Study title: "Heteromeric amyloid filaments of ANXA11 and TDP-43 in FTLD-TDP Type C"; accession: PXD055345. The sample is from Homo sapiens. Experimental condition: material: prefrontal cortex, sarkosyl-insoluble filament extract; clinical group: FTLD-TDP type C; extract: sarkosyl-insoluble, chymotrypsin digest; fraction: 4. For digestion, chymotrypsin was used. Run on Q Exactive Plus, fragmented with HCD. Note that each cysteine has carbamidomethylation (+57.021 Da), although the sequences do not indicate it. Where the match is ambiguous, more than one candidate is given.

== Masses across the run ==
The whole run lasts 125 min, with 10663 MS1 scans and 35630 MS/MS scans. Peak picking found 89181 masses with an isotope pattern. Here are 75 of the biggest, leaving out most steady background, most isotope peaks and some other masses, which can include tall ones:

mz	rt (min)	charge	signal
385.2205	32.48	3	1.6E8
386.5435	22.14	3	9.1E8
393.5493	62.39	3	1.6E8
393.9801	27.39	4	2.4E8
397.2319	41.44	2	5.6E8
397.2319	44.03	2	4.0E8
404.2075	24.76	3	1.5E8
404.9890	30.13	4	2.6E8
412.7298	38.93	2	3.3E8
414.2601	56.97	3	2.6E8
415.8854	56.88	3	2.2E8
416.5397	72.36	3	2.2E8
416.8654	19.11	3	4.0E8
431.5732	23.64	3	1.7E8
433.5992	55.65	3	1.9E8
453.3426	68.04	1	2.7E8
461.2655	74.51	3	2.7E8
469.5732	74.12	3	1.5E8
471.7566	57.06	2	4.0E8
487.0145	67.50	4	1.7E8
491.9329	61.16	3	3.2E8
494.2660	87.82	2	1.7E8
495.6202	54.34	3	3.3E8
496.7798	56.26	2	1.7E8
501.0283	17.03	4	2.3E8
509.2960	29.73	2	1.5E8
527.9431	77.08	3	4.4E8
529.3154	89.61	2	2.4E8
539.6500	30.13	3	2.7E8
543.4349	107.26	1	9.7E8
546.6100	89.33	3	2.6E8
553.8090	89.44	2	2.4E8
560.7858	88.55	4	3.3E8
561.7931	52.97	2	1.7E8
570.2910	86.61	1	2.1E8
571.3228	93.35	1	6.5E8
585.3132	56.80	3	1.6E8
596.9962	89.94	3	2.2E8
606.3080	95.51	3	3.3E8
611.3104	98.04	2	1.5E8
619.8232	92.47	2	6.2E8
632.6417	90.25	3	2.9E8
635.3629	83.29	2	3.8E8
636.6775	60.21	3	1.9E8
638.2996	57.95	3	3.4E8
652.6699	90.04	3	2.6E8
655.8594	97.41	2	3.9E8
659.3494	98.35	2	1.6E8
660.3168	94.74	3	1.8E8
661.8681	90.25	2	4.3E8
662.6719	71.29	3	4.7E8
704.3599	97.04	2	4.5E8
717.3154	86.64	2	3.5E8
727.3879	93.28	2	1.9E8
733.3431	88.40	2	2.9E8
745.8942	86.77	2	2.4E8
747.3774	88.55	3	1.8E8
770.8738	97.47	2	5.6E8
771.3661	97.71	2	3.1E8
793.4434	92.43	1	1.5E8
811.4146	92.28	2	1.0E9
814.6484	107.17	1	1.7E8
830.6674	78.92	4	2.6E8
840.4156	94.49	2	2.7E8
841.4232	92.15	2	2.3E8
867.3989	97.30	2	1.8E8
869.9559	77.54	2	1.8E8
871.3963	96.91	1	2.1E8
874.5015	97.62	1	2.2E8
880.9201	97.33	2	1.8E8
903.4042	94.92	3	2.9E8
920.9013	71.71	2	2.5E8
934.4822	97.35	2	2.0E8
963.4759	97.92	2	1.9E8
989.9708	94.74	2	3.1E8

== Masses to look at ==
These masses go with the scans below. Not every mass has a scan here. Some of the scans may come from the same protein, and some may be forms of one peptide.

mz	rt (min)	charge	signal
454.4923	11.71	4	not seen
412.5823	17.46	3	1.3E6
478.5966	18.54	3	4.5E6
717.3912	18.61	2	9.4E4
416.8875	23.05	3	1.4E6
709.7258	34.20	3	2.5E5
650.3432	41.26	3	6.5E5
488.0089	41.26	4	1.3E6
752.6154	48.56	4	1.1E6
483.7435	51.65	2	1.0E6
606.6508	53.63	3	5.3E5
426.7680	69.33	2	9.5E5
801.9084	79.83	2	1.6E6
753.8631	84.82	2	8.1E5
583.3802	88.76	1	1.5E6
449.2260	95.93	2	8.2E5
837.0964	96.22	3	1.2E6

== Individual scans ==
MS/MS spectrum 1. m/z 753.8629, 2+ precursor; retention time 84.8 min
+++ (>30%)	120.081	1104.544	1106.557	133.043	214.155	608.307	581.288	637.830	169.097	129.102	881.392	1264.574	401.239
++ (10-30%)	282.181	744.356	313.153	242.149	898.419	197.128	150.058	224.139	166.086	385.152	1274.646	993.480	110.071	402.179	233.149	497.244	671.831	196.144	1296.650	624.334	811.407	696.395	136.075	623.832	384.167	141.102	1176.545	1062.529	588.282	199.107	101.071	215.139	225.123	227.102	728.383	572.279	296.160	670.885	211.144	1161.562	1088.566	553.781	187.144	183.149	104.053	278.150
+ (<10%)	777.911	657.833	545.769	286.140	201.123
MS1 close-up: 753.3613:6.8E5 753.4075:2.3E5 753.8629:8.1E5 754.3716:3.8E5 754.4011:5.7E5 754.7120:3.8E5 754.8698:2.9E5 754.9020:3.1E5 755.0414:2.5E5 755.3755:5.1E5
Rank 1: QLCPERNPPTFF picked at isotope +1
Conf.: 0.90
Protein: Myotubularin-related protein 5 (SBF1, O95248)
Fragment assignments:
101.07 → a(1)
120.08 → immonium F
133.04 → immonium C(cam)
166.09 → y(1)
199.11 → internal-PT
214.16 → a(2)
224.14 → b(2)-H2O
225.12 → b(2)-NH3
227.10 → internal-PE
242.15 → b(2)
278.15 → internal-PPT-H2O
296.16 → internal-PPT
313.15 → y(2)
384.17 → b(3)-H2O
385.15 → b(3)-NH3
402.18 → b(3)
497.24 → internal-PERN
588.28 → b(10)-H2O++
608.31 → y(5)
744.36 → p-H2O++
881.39 → b(7)-NH3
898.42 → b(7)
1104.54 → y(9)
1176.55 → b(10)-NH3
1264.57 → y(10)

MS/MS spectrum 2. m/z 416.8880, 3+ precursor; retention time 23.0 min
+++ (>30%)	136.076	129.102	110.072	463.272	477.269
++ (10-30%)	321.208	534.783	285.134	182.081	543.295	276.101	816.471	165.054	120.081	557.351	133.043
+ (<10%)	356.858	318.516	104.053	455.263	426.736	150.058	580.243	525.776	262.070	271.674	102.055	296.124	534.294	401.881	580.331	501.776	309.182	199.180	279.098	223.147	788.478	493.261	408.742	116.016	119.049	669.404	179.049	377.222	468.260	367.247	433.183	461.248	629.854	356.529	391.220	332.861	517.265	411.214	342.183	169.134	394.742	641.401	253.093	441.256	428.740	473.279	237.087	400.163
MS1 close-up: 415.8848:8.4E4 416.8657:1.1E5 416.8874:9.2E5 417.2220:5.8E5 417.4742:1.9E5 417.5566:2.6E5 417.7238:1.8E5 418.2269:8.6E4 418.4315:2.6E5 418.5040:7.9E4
Rank 1: SKRTPVFHNY
Conf.: 0.99
Protein: Myotubularin-related protein 5 (SBF1, O95248)
Fragment assignments:
110.07 → immonium H
120.08 → immonium F
136.08 → immonium Y
182.08 → y(1)
279.10 → y(2)-NH3
296.12 → y(2)
408.74 → b(7)++
411.21 → p-NH3+++
433.18 → y(3)
468.26 → b(8)-H2O++
473.28 → b(4)
477.27 → b(8)++
517.27 → y(8)++
525.78 → b(9)-NH3++
534.29 → b(9)++
669.40 → b(6)
788.48 → a(7)
816.47 → b(7)

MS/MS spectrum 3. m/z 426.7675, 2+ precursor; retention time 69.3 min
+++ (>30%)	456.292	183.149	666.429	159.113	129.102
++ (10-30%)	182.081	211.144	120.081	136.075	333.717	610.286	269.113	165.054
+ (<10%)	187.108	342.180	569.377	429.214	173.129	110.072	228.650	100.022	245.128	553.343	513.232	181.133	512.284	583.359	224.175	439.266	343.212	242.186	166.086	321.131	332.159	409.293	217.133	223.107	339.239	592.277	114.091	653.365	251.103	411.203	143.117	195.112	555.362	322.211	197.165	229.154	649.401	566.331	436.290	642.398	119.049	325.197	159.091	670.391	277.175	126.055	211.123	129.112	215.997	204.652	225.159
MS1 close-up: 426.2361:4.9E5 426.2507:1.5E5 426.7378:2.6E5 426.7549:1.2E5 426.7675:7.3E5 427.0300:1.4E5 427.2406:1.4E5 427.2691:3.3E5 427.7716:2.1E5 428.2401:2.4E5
Rank 1: SVPLPARL
Conf.: 0.90
Protein: Selenocysteine-specific elongation factor (EEFSEC, P57772)
Fragment assignments:
114.09 → y(1)-H2O
129.11 → immonium R
159.11 → a(2)
187.11 → b(2)
228.65 → y(4)++
325.20 → internal-PAR
333.72 → y(6)++
439.27 → y(4)-NH3
456.29 → y(4)
569.38 → y(5)
649.40 → y(6)-NH3
666.43 → y(6)

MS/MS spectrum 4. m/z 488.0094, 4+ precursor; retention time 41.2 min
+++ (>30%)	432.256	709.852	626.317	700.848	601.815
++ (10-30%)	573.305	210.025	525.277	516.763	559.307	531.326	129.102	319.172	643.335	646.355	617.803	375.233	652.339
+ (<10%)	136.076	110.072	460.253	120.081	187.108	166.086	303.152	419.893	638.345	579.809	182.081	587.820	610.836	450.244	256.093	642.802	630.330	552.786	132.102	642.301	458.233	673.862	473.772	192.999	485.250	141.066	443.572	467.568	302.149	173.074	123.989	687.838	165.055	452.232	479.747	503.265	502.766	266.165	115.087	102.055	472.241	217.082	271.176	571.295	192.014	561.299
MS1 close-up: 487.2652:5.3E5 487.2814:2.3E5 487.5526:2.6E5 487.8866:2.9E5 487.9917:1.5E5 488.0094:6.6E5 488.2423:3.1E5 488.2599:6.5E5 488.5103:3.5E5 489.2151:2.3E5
Rank 1: GSVRTSGRSSGLGTDVGSRL
Conf.: 0.90
Protein: Myotubularin-related protein 5 (SBF1, O95248)
Fragment assignments:
132.10 → y(1)
187.11 → internal-SV
217.08 → internal-TD
266.17 → y(5)++
271.18 → y(2)-NH3
375.23 → y(3)
432.26 → y(4)
516.76 → b(11)++
531.33 → y(5)
573.31 → b(12)++
601.82 → b(13)++
643.34 → b(14)-H2O++
646.36 → y(6)
652.34 → b(14)++
700.85 → b(15)-H2O++
709.85 → b(15)++

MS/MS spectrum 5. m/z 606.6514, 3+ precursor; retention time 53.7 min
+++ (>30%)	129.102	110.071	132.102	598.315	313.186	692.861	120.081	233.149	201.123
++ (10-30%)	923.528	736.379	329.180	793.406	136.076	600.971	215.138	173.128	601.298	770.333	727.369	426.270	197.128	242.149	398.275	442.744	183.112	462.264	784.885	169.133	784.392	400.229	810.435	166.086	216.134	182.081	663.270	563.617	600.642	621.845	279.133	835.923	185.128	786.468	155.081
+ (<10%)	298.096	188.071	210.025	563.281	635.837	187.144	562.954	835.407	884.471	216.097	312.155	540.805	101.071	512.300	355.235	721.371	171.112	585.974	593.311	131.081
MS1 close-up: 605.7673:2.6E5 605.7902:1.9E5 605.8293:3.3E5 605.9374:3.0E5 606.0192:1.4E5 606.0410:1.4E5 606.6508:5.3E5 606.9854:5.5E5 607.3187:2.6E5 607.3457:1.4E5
Rank 1: ISASKSIVHPSYNSNTL
Conf.: 0.99
Protein: Serine protease 1 (PRSS1, P00760, Bos taurus), a common contaminant
Fragment assignments:
110.07 → immonium H
132.10 → y(1)
136.08 → immonium Y
173.13 → a(2)
183.11 → b(2)-H2O
201.12 → b(2)
215.14 → y(2)-H2O
216.10 → internal-NT
216.13 → internal-SK
233.15 → y(2)
329.18 → y(3)-H2O
462.26 → b(9)++
600.64 → p-H2O+++
600.97 → p-NH3+++
635.84 → b(12)++
663.27 → internal-PSYNSN
692.86 → b(13)++
721.37 → y(13)-H2O++
727.37 → b(14)-H2O++
736.38 → b(14)++
784.39 → b(15)-H2O++
784.89 → b(15)-NH3++
786.47 → b(8)
793.41 → b(15)++
835.41 → b(16)-NH3++
923.53 → b(9)

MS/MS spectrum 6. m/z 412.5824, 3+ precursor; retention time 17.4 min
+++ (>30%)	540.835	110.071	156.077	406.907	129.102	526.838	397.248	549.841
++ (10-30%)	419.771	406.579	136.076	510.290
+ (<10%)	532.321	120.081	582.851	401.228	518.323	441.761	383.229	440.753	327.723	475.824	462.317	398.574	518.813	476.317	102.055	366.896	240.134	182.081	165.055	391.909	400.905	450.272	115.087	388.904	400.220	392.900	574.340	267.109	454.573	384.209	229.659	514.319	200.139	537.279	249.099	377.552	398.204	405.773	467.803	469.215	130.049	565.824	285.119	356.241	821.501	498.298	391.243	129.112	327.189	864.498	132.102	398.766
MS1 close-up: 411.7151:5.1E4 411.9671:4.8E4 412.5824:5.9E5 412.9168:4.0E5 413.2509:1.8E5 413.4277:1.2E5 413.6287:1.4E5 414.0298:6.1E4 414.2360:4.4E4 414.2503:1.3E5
Rank 1: AKRINVRIEH
Conf.: 0.99
Protein: Large ribosomal subunit protein eL21 (RPL21, P46778)
Fragment assignments:
102.06 → immonium E
110.07 → immonium H
129.11 → immonium R
156.08 → y(1)
200.14 → b(2)
267.11 → y(2)-H2O
285.12 → y(2)
327.19 → y(5)++
356.24 → b(3)
384.21 → y(6)++
388.90 → y(9)+++
398.20 → y(3)
406.58 → p-H2O+++
406.91 → p-NH3+++
419.77 → b(7)++
440.75 → y(7)++
467.80 → b(8)-NH3++
476.32 → b(8)++
510.29 → y(8)-NH3++
532.32 → b(9)-NH3++
537.28 → y(4)-NH3
540.84 → b(9)++
574.34 → y(9)-NH3++
582.85 → y(9)++

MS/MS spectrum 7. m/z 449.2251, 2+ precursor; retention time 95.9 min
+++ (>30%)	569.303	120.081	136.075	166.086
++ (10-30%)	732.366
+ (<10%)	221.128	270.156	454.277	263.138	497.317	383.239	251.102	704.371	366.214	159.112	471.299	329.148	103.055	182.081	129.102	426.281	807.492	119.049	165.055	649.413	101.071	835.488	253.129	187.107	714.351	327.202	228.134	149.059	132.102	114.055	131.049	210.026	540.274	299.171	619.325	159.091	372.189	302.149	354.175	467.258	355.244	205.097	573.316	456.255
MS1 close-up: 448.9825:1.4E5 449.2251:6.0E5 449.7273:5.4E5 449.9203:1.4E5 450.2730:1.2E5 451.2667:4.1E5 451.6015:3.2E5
Rank 1: [Acetyl]-ARLADYF
Conf.: 0.98
Protein: Myotubularin-related protein 5 (SBF1, O95248) (or a close relative)
Fragment assignments:
114.06 → b(1)
120.08 → immonium F
136.08 → immonium Y
166.09 → y(1)
253.13 → b(2)-NH3
270.16 → b(2)
329.15 → y(2)
355.24 → a(3)
366.21 → b(3)-NH3
383.24 → b(3)
426.28 → a(4)
454.28 → b(4)
456.26 → internal-RLAD
569.30 → b(5)
704.37 → a(6)
714.35 → b(6)-H2O
732.37 → b(6)

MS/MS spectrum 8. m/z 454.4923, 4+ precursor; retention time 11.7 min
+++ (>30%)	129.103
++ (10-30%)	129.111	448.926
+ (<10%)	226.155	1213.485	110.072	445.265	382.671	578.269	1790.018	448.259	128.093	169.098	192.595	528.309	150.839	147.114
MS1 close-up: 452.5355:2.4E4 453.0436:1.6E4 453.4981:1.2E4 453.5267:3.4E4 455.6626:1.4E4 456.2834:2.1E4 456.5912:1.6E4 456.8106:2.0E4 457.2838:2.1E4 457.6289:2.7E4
Rank 1: no peptide assigned

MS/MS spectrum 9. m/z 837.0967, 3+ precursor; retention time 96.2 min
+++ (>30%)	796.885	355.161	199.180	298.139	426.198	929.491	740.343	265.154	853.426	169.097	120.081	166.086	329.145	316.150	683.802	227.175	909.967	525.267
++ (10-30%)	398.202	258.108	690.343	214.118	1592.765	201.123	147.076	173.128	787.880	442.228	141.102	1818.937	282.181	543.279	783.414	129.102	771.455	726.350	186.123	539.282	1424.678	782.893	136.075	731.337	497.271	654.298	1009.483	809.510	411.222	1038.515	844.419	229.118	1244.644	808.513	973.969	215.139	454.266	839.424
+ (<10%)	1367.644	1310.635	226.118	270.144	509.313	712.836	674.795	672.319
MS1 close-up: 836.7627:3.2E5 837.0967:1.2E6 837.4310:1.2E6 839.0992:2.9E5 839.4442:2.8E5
Rank 1: LLPDGREEGAGGSAGGPALLPAEGAVF picked at isotope +1
Conf.: 0.90
Protein: Myotubularin-related protein 5 (SBF1, O95248)
Fragment assignments:
120.08 → immonium F
166.09 → y(1)
199.18 → a(2)
226.12 → internal-GPA
227.18 → b(2)
258.11 → internal-EGA
265.15 → y(2)
282.18 → internal-PAL
298.14 → internal-PAE
329.15 → internal-AEGA
355.16 → internal-PAEG
411.22 → internal-LPAE
426.20 → internal-PAEGA
525.27 → internal-PAEGAV
690.34 → y(7)
712.84 → b(16)++
787.88 → b(18)-H2O++
796.89 → b(18)++
844.42 → b(19)-H2O++
853.43 → b(19)++
909.97 → b(20)++
1038.52 → b(10)
1310.64 → b(14)
1367.64 → b(15)
1424.68 → b(16)
1592.77 → b(18)
1818.94 → b(20)

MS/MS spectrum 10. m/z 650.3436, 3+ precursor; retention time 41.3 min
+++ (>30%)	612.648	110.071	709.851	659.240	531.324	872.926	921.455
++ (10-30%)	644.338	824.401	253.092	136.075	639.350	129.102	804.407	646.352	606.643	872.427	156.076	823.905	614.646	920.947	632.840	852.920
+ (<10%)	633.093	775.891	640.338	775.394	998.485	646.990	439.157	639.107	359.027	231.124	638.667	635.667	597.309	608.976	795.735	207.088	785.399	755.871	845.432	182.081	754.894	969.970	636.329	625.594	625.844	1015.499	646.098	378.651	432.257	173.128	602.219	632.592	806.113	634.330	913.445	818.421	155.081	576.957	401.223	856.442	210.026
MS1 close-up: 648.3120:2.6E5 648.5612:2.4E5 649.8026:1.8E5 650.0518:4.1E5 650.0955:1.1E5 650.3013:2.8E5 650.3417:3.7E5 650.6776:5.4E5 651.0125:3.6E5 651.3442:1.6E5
Same neutral mass as scan 4, at another charge and at about the same time. Shared peaks include scan 4's b(15)++, y(4), y(5) and y(6).
Rank 1: GSVRTSGRSSGLGTDVGSRL
Conf.: 0.90
Protein: Myotubularin-related protein 5 (SBF1, O95248)
Fragment assignments:
401.22 → b(8)++
432.26 → y(4)
531.32 → y(5)
644.34 → p-H2O+++
646.35 → y(6)
709.85 → b(15)++
775.39 → y(16)++
775.89 → y(16)++ M+1
804.41 → y(8)
1015.50 → b(11)-NH3

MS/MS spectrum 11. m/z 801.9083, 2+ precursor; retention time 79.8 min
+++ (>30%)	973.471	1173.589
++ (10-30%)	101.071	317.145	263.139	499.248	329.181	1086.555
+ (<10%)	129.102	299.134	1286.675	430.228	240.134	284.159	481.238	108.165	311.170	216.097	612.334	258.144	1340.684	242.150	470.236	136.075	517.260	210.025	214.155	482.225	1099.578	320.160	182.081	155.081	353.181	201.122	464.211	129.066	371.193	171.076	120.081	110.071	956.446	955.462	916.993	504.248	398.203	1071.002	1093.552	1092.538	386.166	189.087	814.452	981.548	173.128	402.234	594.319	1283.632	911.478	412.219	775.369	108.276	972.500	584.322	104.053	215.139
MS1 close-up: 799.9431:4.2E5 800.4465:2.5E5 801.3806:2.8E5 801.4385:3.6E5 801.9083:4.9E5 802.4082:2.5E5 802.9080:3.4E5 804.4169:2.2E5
Rank 1: TSQISIPTRDPSGPF
Conf.: 0.99
Protein: Selenocysteine-specific elongation factor (EEFSEC, P57772)
Fragment assignments:
101.07 → immonium Q
120.08 → immonium F
155.08 → internal-GP
171.08 → b(2)-H2O
173.13 → internal-IS-CO
189.09 → b(2)
201.12 → internal-IS
214.16 → internal-QI-CO
216.10 → internal-SQ
242.15 → internal-QI
263.14 → y(2)
299.13 → b(3)-H2O
311.17 → internal-SQI-H2O
317.15 → b(3)
320.16 → y(3)
329.18 → internal-SQI
402.23 → a(4)
412.22 → b(4)-H2O
430.23 → b(4)
470.24 → internal-PTRD
499.25 → b(5)-H2O
504.25 → y(5)
517.26 → b(5)
612.33 → b(6)-H2O
775.37 → y(7)
955.46 → y(9)-H2O
956.45 → y(9)-NH3
973.47 → y(9)
1086.56 → y(10)
1099.58 → b(10)
1173.59 → y(11)
1286.68 → y(12)
1340.68 → b(13)

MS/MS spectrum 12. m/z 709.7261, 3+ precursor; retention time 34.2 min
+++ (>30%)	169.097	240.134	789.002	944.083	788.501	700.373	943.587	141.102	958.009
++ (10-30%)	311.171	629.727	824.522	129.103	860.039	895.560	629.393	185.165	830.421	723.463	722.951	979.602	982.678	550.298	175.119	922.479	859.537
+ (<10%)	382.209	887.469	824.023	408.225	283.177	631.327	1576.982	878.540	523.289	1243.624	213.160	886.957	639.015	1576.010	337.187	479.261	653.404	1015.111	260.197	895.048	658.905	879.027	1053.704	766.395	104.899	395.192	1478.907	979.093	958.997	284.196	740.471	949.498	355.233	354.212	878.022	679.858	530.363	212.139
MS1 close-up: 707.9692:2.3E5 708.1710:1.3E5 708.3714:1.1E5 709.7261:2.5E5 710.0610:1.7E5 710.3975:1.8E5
Rank 1: no confident match

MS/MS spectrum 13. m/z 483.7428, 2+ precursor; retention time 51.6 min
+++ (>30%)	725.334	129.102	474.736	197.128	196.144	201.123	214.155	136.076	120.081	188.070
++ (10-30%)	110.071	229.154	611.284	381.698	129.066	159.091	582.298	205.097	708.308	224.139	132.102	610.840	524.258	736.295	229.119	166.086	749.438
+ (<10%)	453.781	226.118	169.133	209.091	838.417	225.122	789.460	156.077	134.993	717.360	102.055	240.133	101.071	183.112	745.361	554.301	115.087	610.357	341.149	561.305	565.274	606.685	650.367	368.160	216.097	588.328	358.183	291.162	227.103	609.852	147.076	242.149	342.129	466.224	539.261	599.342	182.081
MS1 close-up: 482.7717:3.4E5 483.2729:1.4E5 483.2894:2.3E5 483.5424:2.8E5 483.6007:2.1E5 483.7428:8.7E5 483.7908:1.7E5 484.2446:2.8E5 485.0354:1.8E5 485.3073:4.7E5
Rank 1: QINSRYW
Conf.: 0.98
Protein: Lysozyme C (LYZ, P61626)
Fragment assignments:
101.07 → a(1)
136.08 → immonium Y
159.09 → immonium W
205.10 → y(1)
214.16 → a(2)
224.14 → b(2)-H2O
225.12 → b(2)-NH3
242.15 → b(2)
291.16 → b(5)-H2O++
358.18 → internal-NSR
368.16 → y(2)
381.70 → b(6)++
474.74 → p-H2O++
524.26 → y(3)
582.30 → b(5)-NH3
708.31 → y(5)-NH3
725.33 → y(5)
745.36 → b(6)-NH3
838.42 → y(6)

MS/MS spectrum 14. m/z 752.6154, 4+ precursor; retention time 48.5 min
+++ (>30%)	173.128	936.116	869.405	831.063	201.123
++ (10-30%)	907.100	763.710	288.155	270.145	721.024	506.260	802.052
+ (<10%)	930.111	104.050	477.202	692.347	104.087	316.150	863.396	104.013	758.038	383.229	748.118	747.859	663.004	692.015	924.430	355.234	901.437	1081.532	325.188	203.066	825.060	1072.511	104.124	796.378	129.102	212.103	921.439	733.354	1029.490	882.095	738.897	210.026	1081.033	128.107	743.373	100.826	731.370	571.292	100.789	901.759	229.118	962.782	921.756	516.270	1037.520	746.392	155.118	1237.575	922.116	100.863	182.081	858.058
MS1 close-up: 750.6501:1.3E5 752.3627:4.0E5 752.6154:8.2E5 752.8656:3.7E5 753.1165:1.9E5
Rank 1: SLSLDSDQSSGSTTSGSRQAARRSTSTLY picked at isotope +1
Conf.: 0.90
Protein: Myotubularin-related protein 5 (SBF1, O95248)
Fragment assignments:
173.13 → a(2)
182.08 → y(1)
201.12 → b(2)
203.07 → internal-DS
229.12 → internal-LD
270.15 → b(3)-H2O
288.16 → b(3)
316.15 → internal-SLD
383.23 → b(4)-H2O
516.27 → b(5)
663.00 → y(19)+++
692.02 → y(20)+++
692.35 → y(20)+++ M+1
721.02 → y(21)+++
747.86 → p-H2O++++
763.71 → y(22)+++
802.05 → y(23)+++
831.06 → y(24)+++
869.41 → y(25)+++
907.10 → y(26)+++
936.12 → y(27)+++
1037.52 → y(20)++
1072.51 → y(21)-NH3++
1081.03 → y(21)++
1081.53 → y(21)++ M+1
1237.58 → y(24)-NH3++

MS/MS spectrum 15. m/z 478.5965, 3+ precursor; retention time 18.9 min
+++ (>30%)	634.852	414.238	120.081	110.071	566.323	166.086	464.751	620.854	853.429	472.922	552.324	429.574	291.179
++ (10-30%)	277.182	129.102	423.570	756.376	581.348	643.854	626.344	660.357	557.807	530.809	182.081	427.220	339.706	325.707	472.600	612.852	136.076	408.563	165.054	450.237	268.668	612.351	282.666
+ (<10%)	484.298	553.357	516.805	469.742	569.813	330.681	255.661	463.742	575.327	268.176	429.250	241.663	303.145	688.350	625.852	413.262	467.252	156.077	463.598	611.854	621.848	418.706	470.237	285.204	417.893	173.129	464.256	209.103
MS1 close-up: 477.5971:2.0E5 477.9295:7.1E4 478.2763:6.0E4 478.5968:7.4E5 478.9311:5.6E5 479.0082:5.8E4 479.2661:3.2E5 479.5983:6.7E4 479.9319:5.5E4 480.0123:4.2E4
Rank 1: KRQPAPPREAHF
Conf.: 0.99
Protein: Large ribosomal subunit protein eL21 (RPL21, P46778)
Fragment assignments:
110.07 → immonium H
120.08 → immonium F
166.09 → y(1)
209.10 → internal-AH
255.66 → b(4)++
268.18 → b(2)-NH3
282.67 → b(5)-NH3++
285.20 → b(2)
291.18 → b(5)++
303.15 → y(2)
339.71 → b(6)++
413.26 → b(3)
418.71 → y(7)-NH3++
427.22 → y(7)++
472.92 → p-NH3+++
530.81 → b(9)++
553.36 → a(5)
557.81 → b(10)-NH3++
566.32 → b(10)++
581.35 → b(5)
625.85 → b(11)-H2O++
626.34 → b(11)-NH3++
634.85 → b(11)++
688.35 → internal-PPREAH
756.38 → y(6)
853.43 → y(7)

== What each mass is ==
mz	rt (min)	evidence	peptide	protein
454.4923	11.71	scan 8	unlabelled	-
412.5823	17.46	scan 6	AKRINVRIEH	RPL21
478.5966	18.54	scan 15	KRQPAPPREAHF	RPL21
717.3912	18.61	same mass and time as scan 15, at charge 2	KRQPAPPREAHF	RPL21
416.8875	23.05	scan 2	SKRTPVFHNY	SBF1
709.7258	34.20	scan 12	unlabelled	-
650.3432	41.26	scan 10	GSVRTSGRSSGLGTDVGSRL	SBF1
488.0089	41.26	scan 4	GSVRTSGRSSGLGTDVGSRL	SBF1
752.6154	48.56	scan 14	SLSLDSDQSSGSTTSGSRQAARRSTSTLY picked at isotope +1	SBF1
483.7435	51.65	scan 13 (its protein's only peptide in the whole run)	QINSRYW	LYZ (rests on one peptide)
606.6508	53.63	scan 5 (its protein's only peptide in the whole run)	ISASKSIVHPSYNSNTL	PRSS1 of Bos taurus, a contaminant (rests on one peptide)
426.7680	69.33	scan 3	SVPLPARL	EEFSEC
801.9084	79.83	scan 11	TSQISIPTRDPSGPF	EEFSEC
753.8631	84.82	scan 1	QLCPERNPPTFF picked at isotope +1	SBF1
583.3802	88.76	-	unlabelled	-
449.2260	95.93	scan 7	[Acetyl]-ARLADYF	SBF1 (or a close relative)
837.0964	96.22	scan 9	LLPDGREEGAGGSAGGPALLPAEGAVF picked at isotope +1	SBF1

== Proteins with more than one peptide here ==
- Scans 1, 2, 4, 7, 9, 10 and 14: 6 peptides of Myotubularin-related protein 5 (SBF1, O95248). These scans cover residues 2-8, 55-66, 905-931, 1280-1299, 1562-1571 and 1724-1752 of its 1868 residues. 1 of the peptides could also come from a close relative.
- Scans 3 and 11: 2 peptides of Selenocysteine-specific elongation factor (EEFSEC, P57772). These scans cover residues 57-64 and 210-224 of its 596 residues.
- Scans 6 and 15: 2 peptides of Large ribosomal subunit protein eL21 (RPL21, P46778). These scans cover residues 86-95 and 129-140 of its 160 residues.